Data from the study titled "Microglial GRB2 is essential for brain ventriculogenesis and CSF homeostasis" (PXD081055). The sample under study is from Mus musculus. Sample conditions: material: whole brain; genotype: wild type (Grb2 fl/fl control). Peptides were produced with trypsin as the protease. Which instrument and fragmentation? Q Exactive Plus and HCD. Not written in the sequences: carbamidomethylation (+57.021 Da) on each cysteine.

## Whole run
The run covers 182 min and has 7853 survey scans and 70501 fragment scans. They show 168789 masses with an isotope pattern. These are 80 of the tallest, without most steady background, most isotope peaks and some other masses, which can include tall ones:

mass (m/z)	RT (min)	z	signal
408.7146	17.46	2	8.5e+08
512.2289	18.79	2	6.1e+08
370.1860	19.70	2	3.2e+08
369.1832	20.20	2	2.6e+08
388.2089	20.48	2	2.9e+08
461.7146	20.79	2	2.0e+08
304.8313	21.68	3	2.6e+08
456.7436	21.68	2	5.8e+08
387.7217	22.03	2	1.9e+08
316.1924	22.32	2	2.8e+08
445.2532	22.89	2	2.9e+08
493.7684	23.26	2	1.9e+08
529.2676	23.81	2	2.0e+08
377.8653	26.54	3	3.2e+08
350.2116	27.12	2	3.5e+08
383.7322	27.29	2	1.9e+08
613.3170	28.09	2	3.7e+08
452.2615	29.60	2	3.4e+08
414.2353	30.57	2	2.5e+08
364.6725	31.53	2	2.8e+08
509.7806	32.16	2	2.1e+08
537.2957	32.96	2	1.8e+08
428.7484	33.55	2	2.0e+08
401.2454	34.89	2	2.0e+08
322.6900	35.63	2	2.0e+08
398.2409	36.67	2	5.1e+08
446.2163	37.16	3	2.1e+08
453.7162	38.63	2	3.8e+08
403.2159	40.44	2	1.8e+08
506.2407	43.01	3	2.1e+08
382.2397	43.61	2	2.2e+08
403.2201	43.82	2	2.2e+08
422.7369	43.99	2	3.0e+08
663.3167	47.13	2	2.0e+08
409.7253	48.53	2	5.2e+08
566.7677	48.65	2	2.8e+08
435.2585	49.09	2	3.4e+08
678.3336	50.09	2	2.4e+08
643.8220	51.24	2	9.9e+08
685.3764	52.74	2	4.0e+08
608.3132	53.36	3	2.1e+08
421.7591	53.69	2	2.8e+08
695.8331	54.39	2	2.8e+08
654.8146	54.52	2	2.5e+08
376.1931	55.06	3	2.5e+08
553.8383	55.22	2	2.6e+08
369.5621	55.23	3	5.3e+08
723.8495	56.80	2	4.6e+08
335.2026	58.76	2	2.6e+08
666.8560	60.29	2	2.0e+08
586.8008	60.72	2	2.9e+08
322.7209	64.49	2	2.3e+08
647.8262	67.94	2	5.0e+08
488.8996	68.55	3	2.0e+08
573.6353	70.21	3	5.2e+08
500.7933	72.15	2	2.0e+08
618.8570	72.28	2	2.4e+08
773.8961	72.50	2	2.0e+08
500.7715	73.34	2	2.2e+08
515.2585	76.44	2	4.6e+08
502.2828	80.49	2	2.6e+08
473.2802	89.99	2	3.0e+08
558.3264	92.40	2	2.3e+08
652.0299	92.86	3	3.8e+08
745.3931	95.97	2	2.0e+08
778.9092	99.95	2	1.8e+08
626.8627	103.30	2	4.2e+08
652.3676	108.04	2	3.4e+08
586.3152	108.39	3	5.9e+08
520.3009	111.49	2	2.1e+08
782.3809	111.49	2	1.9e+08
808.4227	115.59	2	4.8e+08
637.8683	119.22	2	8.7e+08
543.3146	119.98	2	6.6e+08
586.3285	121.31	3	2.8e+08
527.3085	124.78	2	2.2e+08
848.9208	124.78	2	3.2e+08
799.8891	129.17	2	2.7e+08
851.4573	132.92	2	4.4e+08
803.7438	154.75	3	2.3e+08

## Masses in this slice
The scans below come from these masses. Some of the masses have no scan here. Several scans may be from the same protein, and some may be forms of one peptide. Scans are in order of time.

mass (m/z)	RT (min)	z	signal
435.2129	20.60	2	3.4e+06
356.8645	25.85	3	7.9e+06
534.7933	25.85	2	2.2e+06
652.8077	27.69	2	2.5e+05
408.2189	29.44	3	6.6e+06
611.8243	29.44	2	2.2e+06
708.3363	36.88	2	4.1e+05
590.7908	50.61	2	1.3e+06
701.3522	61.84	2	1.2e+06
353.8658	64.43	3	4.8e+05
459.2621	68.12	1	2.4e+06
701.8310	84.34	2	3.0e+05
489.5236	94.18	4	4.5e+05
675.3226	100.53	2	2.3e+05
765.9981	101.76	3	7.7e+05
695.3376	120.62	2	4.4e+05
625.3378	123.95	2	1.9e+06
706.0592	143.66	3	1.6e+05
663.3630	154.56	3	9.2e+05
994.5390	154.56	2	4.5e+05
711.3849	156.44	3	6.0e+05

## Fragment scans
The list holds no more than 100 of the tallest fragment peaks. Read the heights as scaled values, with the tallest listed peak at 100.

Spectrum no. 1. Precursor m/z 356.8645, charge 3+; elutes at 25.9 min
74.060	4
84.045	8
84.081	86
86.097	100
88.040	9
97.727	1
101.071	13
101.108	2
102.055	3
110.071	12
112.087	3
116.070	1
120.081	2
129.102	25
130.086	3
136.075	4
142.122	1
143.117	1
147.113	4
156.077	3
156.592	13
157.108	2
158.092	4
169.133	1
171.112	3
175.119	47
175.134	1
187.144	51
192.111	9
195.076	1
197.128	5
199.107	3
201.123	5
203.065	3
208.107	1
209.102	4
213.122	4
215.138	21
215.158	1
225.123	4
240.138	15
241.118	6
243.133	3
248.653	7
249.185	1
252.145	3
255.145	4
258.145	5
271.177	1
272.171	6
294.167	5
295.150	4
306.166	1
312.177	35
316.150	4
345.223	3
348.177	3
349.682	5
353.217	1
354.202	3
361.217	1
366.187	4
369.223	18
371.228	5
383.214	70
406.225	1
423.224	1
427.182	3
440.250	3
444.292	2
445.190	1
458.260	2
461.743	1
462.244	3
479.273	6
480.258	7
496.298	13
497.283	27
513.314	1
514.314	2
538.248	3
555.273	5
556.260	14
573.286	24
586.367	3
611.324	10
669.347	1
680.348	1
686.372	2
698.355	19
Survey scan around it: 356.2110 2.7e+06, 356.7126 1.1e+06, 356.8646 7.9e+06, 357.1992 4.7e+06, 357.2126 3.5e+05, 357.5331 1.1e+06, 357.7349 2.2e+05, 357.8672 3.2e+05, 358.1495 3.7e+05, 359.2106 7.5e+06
Ion assignments: y1+ at 175.119; y2+ at 312.177; y2++ at 156.592; y3+ at 383.214; y3++ at 192.111; y4+ at 496.298; y4++ at 248.653; y5+ at 611.324; y5++ at 306.166; y6+ at 698.355; y6++ at 349.682; y7++ at 406.225; b2+ at 258.145; b3+ at 371.228; b4+ at 458.260; b5+ at 573.286; b6+ at 686.372; y1-H2O+ at 157.108; y1-NH3+ at 158.092; y2-H2O+ at 294.167; y2-NH3+ at 295.150; y3-NH3+ at 366.187; y4-NH3+ at 479.273; y6-H2O+ at 680.348; y8-H2O++ at 461.743; b2-NH3+ at 241.118; b3-H2O+ at 353.217; b3-NH3+ at 354.202; b4-H2O+ at 440.250; b5-H2O+ at 555.273; b5-NH3+ at 556.260; b6-NH3+ at 669.347; a1+ at 101.108; internal LS at 201.123; internal SD at 203.065; internal AH at 209.102; internal EL-CO at 215.138; internal EL-H2O at 225.123; internal EL at 243.133; internal LSD at 316.150; internal ELSD at 445.190; imm. E-H2O at 84.045; imm. K-NH3 at 84.081; imm. L/I at 86.097; imm. D at 88.040; imm. E at 102.055; imm. H at 110.071; imm. R-NH3 at 112.087
Candidate: KELSDIAHR
Match confidence: very high

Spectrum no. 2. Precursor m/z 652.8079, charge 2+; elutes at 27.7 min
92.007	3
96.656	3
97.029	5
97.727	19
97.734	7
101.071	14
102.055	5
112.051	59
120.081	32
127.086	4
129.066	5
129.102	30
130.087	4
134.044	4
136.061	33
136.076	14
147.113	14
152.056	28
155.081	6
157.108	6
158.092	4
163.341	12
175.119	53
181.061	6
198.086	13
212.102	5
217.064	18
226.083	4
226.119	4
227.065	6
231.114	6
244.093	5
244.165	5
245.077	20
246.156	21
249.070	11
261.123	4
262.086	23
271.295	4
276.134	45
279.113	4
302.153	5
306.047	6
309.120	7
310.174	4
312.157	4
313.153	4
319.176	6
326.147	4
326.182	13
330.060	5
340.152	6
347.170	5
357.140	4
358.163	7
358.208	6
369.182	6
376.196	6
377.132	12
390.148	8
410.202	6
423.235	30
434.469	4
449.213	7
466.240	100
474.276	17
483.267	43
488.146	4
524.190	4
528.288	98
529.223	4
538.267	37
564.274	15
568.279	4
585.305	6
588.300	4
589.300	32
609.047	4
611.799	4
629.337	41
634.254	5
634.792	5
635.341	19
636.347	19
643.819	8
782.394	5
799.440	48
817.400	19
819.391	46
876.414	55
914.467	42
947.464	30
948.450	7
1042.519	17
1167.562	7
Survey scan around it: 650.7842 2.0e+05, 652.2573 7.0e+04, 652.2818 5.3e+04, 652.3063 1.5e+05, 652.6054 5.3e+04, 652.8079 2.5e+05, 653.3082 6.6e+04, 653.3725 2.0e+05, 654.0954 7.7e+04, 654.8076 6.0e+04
Ion assignments: y1+ at 175.119; y2+ at 246.156; y6+ at 564.274; y9+ at 819.391; y9++ at 410.202; y10+ at 876.414; y11+ at 947.464; b2+ at 245.077; b3+ at 358.163; y1-H2O+ at 157.108; y1-NH3+ at 158.092; y12-H2O+ at 1042.519; b2-H2O+ at 227.065; b3-H2O+ at 340.152; a1+ at 102.055
Candidate: EDLAGPSAGSSSAR
Match confidence: high
Another precursor seems to contribute: M[+15.9949]NQDGLTPQQR (2+), giving b2+ at 262.086; y4+ at 528.288; y5+ at 629.337; y7+ at 799.440; y8+ at 914.467

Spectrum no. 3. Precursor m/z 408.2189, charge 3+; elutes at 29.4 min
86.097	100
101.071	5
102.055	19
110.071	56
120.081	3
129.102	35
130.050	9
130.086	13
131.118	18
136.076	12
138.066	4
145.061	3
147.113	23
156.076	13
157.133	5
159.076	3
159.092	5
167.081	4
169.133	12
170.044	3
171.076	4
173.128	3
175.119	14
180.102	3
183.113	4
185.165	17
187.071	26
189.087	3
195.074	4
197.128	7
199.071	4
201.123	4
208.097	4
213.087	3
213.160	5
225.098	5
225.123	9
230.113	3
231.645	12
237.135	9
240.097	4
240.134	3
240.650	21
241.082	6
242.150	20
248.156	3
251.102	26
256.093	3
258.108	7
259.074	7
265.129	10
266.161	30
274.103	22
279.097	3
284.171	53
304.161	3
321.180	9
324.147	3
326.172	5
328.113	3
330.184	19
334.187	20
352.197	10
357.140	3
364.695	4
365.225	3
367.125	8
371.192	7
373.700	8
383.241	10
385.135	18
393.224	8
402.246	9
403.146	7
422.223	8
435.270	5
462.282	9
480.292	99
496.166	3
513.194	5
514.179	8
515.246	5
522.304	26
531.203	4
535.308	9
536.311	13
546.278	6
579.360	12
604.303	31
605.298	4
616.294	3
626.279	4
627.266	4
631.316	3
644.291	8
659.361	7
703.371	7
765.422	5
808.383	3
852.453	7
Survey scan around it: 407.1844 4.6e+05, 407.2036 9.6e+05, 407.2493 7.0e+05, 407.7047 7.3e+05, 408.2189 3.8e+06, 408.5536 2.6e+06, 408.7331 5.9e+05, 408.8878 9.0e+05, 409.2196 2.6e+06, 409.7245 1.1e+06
Ion assignments: y1+ at 147.113; y2+ at 284.171; y3+ at 383.241; y4+ at 480.292; y4++ at 240.650; y5+ at 579.360; y7+ at 765.422; y8+ at 852.453; b2+ at 242.150; b3+ at 371.192; b5+ at 515.246; b6+ at 644.291; y1-H2O+ at 129.102; y1-NH3+ at 130.086; y2-H2O+ at 266.161; y4-H2O+ at 462.282; y10-H2O++ at 546.278; b2-NH3+ at 225.123; b6-H2O+ at 626.279; b6-NH3+ at 627.266; a6+ at 616.294; internal ESG-H2O at 256.093; internal ESG at 274.103; internal EVP at 326.172; internal PVH at 334.187; internal ESGE at 403.146; imm. L/I at 86.097; imm. Q at 101.071; imm. E at 102.055; imm. H at 110.071
Candidate: LQESGEVPVHK
Match confidence: very high

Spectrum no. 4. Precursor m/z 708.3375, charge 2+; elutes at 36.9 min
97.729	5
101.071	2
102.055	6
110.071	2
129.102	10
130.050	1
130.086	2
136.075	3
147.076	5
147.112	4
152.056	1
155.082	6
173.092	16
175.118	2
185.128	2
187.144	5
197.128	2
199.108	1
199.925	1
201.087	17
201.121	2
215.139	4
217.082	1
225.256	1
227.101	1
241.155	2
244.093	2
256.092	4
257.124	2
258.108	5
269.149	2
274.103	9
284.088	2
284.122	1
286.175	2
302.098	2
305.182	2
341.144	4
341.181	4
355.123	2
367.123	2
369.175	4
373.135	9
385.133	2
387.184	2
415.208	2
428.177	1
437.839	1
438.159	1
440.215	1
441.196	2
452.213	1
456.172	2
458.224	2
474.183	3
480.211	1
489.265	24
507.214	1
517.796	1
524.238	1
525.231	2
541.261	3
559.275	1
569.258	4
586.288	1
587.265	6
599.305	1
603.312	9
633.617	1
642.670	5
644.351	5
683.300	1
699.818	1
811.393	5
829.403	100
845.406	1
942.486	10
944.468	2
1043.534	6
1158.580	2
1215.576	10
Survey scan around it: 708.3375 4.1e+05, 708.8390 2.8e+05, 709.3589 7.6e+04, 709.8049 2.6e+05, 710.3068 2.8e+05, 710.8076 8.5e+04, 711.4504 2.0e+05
Ion assignments: y1+ at 147.112; y3+ at 305.182; y5+ at 489.265; y6+ at 603.312; y8+ at 829.403; y8++ at 415.208; y9+ at 942.486; y10+ at 1043.534; y12+ at 1215.576; b2+ at 201.087; b3+ at 258.108; b4+ at 373.135; b5+ at 474.183; b6+ at 587.265; y1-H2O+ at 129.102; y1-NH3+ at 130.086; y6-NH3+ at 586.288; y8-H2O+ at 811.393; b4-H2O+ at 355.123; b5-H2O+ at 456.172; b6-H2O+ at 569.258; a2+ at 173.092; a6+ at 559.275; precursor-NH3++ at 699.818; internal TL-CO at 187.144; internal TL-H2O at 197.128; internal PE-CO at 199.108; internal TL at 215.139; internal DT at 217.082; internal PE at 227.101; internal EN at 244.093; internal GDT-H2O at 256.092; internal GDT at 274.103; internal EGD-H2O at 284.088; internal EGD at 302.098; internal PEN at 341.144; internal GDTL at 387.184; internal ENPS at 428.177; internal PENPS at 525.231; imm. E at 102.055
Candidate: AEGDTLPENPSGTK
Match confidence: very high

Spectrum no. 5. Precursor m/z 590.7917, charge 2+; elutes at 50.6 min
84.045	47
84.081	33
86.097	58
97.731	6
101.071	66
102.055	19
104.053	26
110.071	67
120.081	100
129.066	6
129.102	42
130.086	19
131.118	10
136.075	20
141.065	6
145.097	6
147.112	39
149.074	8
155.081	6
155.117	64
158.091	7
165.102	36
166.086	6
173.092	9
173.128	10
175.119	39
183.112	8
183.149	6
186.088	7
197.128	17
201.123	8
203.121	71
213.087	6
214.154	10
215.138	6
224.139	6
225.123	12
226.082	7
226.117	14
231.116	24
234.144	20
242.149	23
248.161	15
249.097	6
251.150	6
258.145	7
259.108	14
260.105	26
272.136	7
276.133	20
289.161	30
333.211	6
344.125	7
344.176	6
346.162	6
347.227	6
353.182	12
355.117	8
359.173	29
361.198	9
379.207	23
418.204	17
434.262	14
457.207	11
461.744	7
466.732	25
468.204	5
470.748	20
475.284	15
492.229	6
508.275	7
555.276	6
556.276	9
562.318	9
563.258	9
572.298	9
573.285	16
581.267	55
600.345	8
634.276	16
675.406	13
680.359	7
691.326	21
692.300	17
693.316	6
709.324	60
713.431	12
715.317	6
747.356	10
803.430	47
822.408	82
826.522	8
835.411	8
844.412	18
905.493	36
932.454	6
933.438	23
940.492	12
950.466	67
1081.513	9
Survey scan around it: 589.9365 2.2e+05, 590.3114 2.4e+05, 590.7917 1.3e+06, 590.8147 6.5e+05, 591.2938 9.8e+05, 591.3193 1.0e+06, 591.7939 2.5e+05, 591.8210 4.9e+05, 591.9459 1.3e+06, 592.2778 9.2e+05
Ion assignments: y1+ at 175.119; y2+ at 289.161; y3+ at 418.204; y4+ at 581.267; y5+ at 709.324; y6+ at 822.408; y7+ at 950.466; y8+ at 1081.513; b2+ at 231.116; b3+ at 359.173; y1-NH3+ at 158.091; y2-NH3+ at 272.136; y4-H2O+ at 563.258; y5-NH3+ at 692.300; y5-H2O++ at 346.162; y7-H2O+ at 932.454; y7-NH3+ at 933.438; y7-H2O++ at 466.732; a2+ at 203.121; imm. E-H2O at 84.045; imm. L/I at 86.097; imm. Q at 101.071; imm. E at 102.055; imm. M at 104.053; imm. Y at 136.075
Candidate: VMQLQYENR
Match confidence: very high

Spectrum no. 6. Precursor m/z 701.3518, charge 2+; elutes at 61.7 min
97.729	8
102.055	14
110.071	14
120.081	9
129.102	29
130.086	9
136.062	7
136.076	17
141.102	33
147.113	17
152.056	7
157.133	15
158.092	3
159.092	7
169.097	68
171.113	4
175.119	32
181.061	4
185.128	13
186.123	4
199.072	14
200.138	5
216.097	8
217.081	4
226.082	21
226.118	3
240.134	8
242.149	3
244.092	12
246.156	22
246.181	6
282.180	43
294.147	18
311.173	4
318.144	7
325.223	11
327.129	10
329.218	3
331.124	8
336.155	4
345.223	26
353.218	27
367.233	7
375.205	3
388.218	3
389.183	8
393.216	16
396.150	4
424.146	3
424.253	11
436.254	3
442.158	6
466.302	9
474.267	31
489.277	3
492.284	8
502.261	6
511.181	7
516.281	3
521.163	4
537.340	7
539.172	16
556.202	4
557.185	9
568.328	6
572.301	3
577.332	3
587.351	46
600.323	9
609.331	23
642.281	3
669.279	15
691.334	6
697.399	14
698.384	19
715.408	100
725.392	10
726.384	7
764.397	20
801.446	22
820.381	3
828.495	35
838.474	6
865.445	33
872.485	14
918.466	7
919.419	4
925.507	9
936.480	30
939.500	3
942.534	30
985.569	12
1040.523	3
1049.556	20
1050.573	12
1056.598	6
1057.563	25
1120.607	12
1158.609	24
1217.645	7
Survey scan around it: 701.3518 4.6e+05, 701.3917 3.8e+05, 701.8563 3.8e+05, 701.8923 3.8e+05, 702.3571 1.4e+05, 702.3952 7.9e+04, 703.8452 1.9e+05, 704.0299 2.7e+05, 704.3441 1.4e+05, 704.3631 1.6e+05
Ion assignments: y1+ at 175.119; y2+ at 246.156; y3+ at 345.223; y4+ at 474.267; y5+ at 587.351; y6+ at 715.408; y7+ at 828.495; y8+ at 942.534; y9+ at 1057.563; y10+ at 1158.609; b2+ at 244.092; y1-NH3+ at 158.092; y6-H2O+ at 697.399; y6-NH3+ at 698.384; y8-NH3+ at 925.507; b2-H2O+ at 226.082; b3-H2O+ at 327.129; b4-H2O+ at 442.158; b5-H2O+ at 556.202; b5-NH3+ at 557.185; b6-H2O+ at 669.279; a1+ at 102.055; a2+ at 216.097; internal NTD at 331.124
Candidate: ENTDNIQLEVAR
Match confidence: very high
Another precursor seems to contribute: LAPALATGNTVVM[+15.9949]K (2+), giving y1+ at 147.113; b2+ at 185.128; b3+ at 282.180; y2+ at 294.147; b4+ at 353.218; y3+ at 393.216; b5+ at 466.302; y4+ at 492.284; b6+ at 537.340; y7+ at 764.397; y8+ at 865.445; y9+ at 936.480; y11+ at 1120.607; y12+ at 1217.645

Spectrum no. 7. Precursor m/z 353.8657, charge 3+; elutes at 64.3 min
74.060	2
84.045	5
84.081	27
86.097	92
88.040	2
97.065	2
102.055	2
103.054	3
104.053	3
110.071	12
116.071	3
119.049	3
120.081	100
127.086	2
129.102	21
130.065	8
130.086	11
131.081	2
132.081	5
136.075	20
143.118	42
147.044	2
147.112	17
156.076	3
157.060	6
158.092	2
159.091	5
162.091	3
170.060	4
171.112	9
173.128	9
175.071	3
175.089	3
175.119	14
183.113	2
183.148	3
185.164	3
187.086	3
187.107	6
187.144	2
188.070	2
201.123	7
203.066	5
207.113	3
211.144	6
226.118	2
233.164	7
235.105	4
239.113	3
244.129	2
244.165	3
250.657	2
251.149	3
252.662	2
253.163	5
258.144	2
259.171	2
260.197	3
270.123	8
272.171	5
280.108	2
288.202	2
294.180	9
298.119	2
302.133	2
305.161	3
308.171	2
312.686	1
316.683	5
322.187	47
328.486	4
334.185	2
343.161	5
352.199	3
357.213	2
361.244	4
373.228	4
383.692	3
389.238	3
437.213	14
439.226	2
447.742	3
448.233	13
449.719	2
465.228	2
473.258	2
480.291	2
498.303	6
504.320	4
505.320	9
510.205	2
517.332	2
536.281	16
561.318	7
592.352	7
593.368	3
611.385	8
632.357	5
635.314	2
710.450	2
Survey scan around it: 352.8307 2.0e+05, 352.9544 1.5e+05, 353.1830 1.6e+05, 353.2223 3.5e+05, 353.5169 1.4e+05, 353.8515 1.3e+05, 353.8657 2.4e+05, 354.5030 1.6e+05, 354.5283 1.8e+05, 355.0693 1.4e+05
Ion assignments: y1+ at 147.112; y1++ at 74.060; y2+ at 260.197; y3+ at 361.244; y4+ at 498.303; y5+ at 611.385; y6+ at 710.450; b2+ at 235.105; y1-H2O+ at 129.102; y1-NH3+ at 130.086; y4-H2O+ at 480.291; b8-H2O++ at 448.233; a2+ at 207.113; internal SDV at 302.133; internal LHT-H2O at 334.185; internal LHT at 352.199; imm. K-NH3 at 84.081; imm. L/I at 86.097; imm. D at 88.040; imm. H at 110.071; imm. F at 120.081
Candidate: FSDVLHTIK
Match confidence: very high

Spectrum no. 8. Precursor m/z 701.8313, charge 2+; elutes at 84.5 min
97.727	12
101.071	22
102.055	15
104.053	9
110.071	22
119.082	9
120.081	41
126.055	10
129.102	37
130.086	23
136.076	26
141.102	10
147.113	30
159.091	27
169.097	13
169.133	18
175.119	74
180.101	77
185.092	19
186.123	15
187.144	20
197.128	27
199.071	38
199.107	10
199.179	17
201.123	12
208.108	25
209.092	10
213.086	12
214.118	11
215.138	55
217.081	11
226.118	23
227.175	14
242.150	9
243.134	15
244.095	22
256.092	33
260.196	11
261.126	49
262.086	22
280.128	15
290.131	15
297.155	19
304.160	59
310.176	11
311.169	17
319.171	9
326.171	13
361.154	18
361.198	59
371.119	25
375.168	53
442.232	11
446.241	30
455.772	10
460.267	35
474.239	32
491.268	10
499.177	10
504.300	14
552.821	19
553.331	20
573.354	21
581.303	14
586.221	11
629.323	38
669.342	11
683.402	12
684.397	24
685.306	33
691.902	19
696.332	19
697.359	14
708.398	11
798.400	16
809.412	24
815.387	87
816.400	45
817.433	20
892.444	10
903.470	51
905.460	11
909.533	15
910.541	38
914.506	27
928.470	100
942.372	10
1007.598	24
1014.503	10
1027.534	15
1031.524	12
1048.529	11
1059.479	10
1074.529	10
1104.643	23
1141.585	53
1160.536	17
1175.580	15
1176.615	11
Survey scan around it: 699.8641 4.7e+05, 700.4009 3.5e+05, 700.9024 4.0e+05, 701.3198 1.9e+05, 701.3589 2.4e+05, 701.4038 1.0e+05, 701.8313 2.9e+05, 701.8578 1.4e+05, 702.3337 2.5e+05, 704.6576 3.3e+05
Ion assignments: y1+ at 147.113; y2+ at 310.176; y6+ at 798.400; y8+ at 1059.479; y9+ at 1160.536; b2+ at 243.134; b7+ at 815.387; y1-H2O+ at 129.102; y1-NH3+ at 130.086; b3-H2O+ at 326.171; a1+ at 102.055; a2+ at 215.138; imm. Y at 136.076
Candidate: EITTCLPDYYK
Match confidence: high

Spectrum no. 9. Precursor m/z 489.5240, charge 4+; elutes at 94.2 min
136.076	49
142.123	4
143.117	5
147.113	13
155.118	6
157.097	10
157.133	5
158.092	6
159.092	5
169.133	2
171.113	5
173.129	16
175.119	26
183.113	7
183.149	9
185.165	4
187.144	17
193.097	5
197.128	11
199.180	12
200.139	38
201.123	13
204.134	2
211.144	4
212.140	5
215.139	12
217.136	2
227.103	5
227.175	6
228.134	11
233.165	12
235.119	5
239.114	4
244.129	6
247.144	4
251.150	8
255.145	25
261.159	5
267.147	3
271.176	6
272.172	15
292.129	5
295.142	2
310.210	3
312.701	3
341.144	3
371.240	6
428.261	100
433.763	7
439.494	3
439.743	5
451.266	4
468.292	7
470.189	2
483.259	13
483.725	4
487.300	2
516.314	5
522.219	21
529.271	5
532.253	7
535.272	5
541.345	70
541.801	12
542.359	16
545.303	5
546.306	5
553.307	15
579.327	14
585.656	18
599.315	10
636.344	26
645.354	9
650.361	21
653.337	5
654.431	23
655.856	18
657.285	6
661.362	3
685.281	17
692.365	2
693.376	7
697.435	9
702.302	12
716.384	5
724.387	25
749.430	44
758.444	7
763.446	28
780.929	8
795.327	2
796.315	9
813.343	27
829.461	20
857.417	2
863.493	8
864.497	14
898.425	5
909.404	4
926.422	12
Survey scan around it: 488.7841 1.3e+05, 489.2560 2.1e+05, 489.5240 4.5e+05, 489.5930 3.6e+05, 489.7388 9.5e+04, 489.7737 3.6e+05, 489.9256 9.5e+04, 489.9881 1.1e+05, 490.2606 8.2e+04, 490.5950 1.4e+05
Ion assignments: y1+ at 175.119; y3+ at 371.240; y4+ at 468.292; y5++ at 312.701; y7++ at 433.763; y9++ at 541.801; y10++ at 599.315; y11++ at 655.856; y12++ at 724.387; y12+++ at 483.259; y13++ at 780.929; y14++ at 829.461; y14+++ at 553.307; y15+++ at 585.656; y15++++ at 439.494; b2+ at 201.123; y1-NH3+ at 158.092; y4-NH3+ at 451.266; b2-H2O+ at 183.113; a2+ at 173.129; y15++++ 13C at 439.743
Candidate: ISPPIHLDSELERPPVR
Match confidence: very high

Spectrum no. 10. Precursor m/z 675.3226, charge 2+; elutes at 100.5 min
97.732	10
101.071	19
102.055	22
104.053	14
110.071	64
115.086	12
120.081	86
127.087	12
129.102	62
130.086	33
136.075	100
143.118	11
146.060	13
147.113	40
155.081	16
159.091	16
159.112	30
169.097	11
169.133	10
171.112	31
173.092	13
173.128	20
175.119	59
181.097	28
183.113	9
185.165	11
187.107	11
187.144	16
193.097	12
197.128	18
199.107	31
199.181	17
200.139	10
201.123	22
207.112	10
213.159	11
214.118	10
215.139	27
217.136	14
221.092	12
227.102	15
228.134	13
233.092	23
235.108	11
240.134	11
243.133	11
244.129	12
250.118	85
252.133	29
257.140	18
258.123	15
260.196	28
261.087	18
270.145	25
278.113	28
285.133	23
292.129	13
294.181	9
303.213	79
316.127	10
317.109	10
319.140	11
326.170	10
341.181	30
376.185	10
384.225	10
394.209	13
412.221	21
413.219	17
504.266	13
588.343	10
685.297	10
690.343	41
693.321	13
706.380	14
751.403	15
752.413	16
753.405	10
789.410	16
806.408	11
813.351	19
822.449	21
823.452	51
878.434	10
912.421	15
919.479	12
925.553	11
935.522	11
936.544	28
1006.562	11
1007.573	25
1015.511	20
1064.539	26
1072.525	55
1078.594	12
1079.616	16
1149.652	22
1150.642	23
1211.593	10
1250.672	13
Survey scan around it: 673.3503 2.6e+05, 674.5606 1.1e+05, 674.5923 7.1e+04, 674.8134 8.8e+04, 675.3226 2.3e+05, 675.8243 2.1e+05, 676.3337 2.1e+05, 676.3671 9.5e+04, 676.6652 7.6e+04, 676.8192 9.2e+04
Ion assignments: y1+ at 147.113; y2+ at 260.196; y4+ at 504.266; y5+ at 690.343; y6+ at 789.410; y8+ at 1015.511; y9+ at 1072.525; b2+ at 278.113; y1-H2O+ at 129.102; y1-NH3+ at 130.086; b2-NH3+ at 261.087; a2+ at 250.118; internal PEV at 326.170; imm. E at 102.055; imm. Y at 136.075; imm. W at 159.091
Candidate: NYGPEVWEDIK
Match confidence: very high

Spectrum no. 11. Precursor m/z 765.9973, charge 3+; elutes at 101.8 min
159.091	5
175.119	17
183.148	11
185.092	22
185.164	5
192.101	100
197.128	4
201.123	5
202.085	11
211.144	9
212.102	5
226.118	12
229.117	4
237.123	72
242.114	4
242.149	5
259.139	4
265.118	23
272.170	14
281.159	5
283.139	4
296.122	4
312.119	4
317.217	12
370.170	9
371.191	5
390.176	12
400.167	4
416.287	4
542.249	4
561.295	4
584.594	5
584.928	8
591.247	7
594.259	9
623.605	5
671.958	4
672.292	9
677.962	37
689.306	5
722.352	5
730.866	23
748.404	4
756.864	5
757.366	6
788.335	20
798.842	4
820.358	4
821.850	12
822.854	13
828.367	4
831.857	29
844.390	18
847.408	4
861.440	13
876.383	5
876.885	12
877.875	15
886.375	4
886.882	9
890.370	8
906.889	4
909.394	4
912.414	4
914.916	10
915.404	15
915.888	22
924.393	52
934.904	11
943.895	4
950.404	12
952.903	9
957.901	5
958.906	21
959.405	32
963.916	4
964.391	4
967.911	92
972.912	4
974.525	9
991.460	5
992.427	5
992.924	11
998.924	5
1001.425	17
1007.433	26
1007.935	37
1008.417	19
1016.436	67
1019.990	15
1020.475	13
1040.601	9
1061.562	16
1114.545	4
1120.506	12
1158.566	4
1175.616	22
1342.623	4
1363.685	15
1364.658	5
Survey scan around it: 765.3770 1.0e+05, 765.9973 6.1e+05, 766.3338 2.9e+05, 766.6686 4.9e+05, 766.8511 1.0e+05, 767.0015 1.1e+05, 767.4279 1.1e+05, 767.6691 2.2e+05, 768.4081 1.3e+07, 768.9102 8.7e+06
Ion assignments: nothing assigned
Candidate: none found

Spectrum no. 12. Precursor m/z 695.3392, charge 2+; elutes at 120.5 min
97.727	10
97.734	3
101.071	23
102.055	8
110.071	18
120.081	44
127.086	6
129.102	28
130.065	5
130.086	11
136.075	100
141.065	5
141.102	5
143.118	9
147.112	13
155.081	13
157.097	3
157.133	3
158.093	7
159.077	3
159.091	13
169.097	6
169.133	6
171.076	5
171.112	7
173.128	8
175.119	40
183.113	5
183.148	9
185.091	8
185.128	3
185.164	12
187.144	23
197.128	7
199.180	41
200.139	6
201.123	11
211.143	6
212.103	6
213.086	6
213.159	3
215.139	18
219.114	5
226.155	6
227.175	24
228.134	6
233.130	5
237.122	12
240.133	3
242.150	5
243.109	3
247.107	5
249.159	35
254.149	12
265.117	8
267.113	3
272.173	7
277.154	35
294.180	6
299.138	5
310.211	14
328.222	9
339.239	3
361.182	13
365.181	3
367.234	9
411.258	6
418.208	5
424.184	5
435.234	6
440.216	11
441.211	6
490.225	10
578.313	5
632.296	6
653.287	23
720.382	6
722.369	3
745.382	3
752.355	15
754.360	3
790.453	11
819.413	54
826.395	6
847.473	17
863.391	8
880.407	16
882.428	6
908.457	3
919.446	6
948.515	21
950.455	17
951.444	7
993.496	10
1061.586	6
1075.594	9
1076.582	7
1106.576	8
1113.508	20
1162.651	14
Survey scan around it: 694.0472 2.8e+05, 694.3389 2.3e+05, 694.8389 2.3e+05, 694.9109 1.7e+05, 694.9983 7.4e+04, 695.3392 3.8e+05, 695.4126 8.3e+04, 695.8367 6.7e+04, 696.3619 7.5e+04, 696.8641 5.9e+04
Ion assignments: y1+ at 175.119; y3+ at 435.234; y6+ at 819.413; y7+ at 950.455; y8+ at 1113.508; b2+ at 277.154; b3+ at 440.216; y1-NH3+ at 158.093; y3-NH3+ at 418.208; a2+ at 249.159; imm. Y at 136.075; imm. W at 159.091
Candidate: IYYMPWTPYR
Match confidence: very high

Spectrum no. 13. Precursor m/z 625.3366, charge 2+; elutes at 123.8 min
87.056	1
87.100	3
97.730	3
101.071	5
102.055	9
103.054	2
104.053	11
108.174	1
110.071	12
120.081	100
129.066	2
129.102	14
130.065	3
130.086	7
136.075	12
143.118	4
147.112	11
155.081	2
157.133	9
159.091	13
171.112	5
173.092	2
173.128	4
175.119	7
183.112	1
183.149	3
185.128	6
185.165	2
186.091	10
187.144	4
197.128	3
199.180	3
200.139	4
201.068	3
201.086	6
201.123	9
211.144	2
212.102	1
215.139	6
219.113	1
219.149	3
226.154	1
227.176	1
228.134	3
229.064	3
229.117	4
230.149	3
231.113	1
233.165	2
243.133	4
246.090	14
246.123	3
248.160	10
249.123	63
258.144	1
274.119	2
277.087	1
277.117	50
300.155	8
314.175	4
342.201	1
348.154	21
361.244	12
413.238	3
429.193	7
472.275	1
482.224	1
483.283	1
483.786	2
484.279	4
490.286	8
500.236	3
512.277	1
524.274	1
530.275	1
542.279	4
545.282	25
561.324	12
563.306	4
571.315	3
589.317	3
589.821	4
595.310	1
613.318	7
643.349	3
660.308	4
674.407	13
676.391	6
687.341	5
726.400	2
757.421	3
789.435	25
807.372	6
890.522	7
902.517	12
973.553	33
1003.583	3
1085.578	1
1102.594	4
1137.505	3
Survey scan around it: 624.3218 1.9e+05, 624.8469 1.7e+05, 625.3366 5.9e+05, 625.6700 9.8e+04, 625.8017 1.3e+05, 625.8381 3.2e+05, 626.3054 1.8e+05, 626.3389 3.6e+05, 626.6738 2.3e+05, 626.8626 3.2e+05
Ion assignments: y1+ at 147.112; y2+ at 248.160; y3+ at 361.244; y4+ at 490.286; y5+ at 561.324; y6+ at 674.407; y7+ at 789.435; y8+ at 902.517; y9+ at 973.553; y10+ at 1102.594; b2+ at 277.117; b3+ at 348.154; y1-H2O+ at 129.102; y1-NH3+ at 130.086; y2-H2O+ at 230.149; y4-H2O+ at 472.275; y10-NH3+ at 1085.578; a2+ at 249.123; internal AL-CO at 157.133; internal EA-CO at 173.092; internal AL at 185.128; internal LT-CO at 187.144; internal LT-H2O at 197.128; internal EA at 201.086; internal LD-CO at 201.123; internal LT at 215.139; internal LD at 229.117; internal EL at 243.133; internal ALD at 300.155; internal LDL at 342.201; internal ALDL at 413.238; imm. E at 102.055; imm. F at 120.081
Candidate: FEALDLAELTK
Match confidence: very high

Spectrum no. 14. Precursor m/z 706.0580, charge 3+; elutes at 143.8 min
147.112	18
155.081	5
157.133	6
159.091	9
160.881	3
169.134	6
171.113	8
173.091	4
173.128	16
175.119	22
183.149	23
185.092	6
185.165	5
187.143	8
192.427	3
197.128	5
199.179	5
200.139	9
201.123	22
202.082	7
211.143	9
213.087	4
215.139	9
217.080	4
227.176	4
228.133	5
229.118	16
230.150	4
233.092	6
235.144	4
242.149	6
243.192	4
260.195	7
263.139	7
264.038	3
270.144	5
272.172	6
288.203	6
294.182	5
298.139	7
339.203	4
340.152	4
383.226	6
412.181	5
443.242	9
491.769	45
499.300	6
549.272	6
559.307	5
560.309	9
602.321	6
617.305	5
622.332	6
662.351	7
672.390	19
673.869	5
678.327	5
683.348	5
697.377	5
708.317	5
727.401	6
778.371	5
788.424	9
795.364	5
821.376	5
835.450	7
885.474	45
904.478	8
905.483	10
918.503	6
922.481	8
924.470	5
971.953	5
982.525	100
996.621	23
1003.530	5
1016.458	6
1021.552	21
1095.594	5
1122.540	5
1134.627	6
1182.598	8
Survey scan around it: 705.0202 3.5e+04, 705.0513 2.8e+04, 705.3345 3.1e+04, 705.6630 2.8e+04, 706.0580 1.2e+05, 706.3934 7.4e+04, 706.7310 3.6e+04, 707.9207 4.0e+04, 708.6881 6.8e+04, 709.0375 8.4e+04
Ion assignments: y1+ at 175.119; y2+ at 288.203; y5+ at 602.321; y7+ at 788.424; y8+ at 885.474; y8++ at 443.242; y9+ at 982.525; y9++ at 491.769; b2+ at 230.150; b3++ at 173.091; b5+ at 559.307; b6+ at 672.390; b7+ at 835.450; b8+ at 922.481; b9+ at 1021.552; b10+ at 1134.627; b8-H2O+ at 904.478; b9-H2O+ at 1003.530; internal VA at 171.113; internal LP-CO at 183.149; internal PS at 185.092; internal TL-CO at 187.143; internal TL-H2O at 197.128; internal LL-CO at 199.179; internal LP at 211.143; internal TL at 215.139; internal TD at 217.080; internal LL at 227.176
Candidate: KTDTLLYSVLPPSVANELR
Match confidence: very high

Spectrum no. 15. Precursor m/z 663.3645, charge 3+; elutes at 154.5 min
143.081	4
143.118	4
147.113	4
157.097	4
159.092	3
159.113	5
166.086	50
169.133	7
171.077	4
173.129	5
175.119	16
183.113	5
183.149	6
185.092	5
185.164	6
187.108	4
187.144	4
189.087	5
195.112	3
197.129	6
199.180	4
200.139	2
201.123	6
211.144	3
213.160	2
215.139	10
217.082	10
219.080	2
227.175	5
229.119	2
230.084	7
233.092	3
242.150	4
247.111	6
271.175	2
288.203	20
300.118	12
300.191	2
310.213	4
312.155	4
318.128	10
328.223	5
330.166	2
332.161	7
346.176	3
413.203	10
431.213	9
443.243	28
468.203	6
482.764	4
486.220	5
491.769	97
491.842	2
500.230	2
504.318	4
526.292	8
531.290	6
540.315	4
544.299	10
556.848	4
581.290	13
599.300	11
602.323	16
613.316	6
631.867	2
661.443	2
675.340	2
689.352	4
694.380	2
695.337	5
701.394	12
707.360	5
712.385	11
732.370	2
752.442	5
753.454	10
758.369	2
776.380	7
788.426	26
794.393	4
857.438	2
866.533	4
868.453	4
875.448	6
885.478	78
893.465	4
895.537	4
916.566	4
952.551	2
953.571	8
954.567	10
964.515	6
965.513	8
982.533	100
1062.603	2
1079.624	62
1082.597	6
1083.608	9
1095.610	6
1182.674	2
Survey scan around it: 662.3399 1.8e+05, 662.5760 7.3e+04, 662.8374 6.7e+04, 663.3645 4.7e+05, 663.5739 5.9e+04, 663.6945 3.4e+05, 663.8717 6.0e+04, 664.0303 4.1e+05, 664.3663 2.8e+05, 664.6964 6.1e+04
Against scan 14, the neutral mass is about 128.08 Da lighter. Shared peaks include that scan's y1+, y2+, y5+, y7+, y8+, y8++, y9+ and y9++. Shifted by that mass: scan 14's b6+ to 544.299 (b5+ here), b7+ to 707.360 (b6+ here), b8+ to 794.393 (b7+ here), b9+ to 893.465 (b8+ here).
Ion assignments: y1+ at 175.119; y2+ at 288.203; y4+ at 531.290; y5+ at 602.323; y6+ at 701.394; y7+ at 788.426; y8+ at 885.478; y8++ at 443.243; y9+ at 982.533; y9++ at 491.769; y10+ at 1095.610; b2+ at 217.082; b3+ at 318.128; b4+ at 431.213; b5+ at 544.299; b6+ at 707.360; b7+ at 794.393; b8+ at 893.465; y2-NH3+ at 271.175; y8-NH3+ at 868.453; y9-H2O+ at 964.515; y9-NH3+ at 965.513; y9-H2O++ at 482.764; b3-H2O+ at 300.118; b4-H2O+ at 413.203; b5-H2O+ at 526.292; b6-H2O+ at 689.352; b7-H2O+ at 776.380; b8-H2O+ at 875.448; a2+ at 189.087; internal PS-CO at 157.097; internal SV-CO at 159.113; internal LP-CO at 183.149; internal PS at 185.092; internal VL-CO at 185.164; internal SV at 187.108; internal TL-CO at 187.144; internal PP at 195.112; internal TL-H2O at 197.129; internal LL-CO at 199.180; internal LP at 211.144; internal VL at 213.160; internal TL at 215.139; internal LL at 227.175; internal SVL at 300.191; internal VLP at 310.213; internal DTL-H2O at 312.155; internal TLL at 328.223; internal DTL at 330.166
Candidate: TDTLLYSVLPPSVANELR
Match confidence: very high

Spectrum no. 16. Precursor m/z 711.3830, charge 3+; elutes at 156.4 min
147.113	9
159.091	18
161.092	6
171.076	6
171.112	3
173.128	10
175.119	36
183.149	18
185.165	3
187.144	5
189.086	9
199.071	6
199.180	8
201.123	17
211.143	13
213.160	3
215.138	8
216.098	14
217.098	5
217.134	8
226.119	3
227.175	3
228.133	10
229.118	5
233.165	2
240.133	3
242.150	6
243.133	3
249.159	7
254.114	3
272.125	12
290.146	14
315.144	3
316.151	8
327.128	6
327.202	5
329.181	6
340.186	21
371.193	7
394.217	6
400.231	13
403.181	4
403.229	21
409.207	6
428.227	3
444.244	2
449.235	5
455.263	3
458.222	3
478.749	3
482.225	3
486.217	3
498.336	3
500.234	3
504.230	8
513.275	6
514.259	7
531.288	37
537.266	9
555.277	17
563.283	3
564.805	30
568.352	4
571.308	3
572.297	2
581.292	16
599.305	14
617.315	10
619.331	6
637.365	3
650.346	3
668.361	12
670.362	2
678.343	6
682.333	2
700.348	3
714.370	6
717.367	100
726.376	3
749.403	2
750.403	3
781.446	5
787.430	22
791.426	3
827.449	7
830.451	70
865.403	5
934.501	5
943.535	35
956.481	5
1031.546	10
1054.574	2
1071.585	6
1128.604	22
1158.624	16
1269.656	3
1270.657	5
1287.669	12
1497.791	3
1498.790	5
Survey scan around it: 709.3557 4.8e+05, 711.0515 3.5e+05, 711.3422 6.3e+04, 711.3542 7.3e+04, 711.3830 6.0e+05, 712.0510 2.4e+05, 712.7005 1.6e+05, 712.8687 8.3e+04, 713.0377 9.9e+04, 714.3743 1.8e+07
Ion assignments: y1+ at 147.113; y4+ at 449.235; y8+ at 787.430; y8++ at 394.217; y9+ at 934.501; y10+ at 1031.546; y11+ at 1128.604; y11++ at 564.805; y14++ at 717.367; b2+ at 228.133; b3+ at 327.202; y13-NH3+ at 1269.656; internal PAA at 240.133; internal VAA at 242.150; internal AAVS at 329.181
Candidate: INVVAAMFSAPPFPAAVSSQK
Match confidence: high

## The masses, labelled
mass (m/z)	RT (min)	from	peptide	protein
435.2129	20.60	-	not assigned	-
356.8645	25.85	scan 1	KELSDIAHR	Aldoa
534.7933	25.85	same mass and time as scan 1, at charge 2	KELSDIAHR	Aldoa
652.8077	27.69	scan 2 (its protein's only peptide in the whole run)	EDLAGPSAGSSSAR	Ralgps1 (rests on one peptide)
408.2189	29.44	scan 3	LQESGEVPVHK	Lin7a
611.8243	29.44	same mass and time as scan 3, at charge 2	LQESGEVPVHK	Lin7a
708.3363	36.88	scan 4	AEGDTLPENPSGTK	Als2
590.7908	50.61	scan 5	VMQLQYENR	Mtcl3
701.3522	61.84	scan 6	ENTDNIQLEVAR	Adgrl3
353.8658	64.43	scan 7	FSDVLHTIK	Plcg1
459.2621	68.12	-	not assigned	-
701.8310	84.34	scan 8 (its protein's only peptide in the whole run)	EITTCLPDYYK	Lars2 (rests on one peptide)
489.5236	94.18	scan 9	ISPPIHLDSELERPPVR	Adgrl3
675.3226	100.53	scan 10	NYGPEVWEDIK	Gucy1b1
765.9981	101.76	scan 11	not assigned	-
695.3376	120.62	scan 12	IYYMPWTPYR	Adgrl3
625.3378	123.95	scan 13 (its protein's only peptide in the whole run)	FEALDLAELTK	Fundc2 (rests on one peptide)
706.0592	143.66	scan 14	KTDTLLYSVLPPSVANELR	Gucy1b1
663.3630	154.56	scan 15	TDTLLYSVLPPSVANELR	Gucy1b1
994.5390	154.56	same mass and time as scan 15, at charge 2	TDTLLYSVLPPSVANELR	Gucy1b1
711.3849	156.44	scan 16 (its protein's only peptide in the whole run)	INVVAAMFSAPPFPAAVSSQK	Psd (rests on one peptide)

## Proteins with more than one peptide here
- Scans 6, 9 and 12: 3 peptides of Adhesion G protein-coupled receptor L3 (Adgrl3, Q80TS3). These scans cover residues 237-246, 477-493 and 760-771 of its 1537 residues.
- Scans 10, 14 and 15: 3 peptides of Guanylate cyclase soluble subunit beta-1 (Gucy1b1, O54865). These scans cover residues 16-26 and 389-407 of its 620 residues.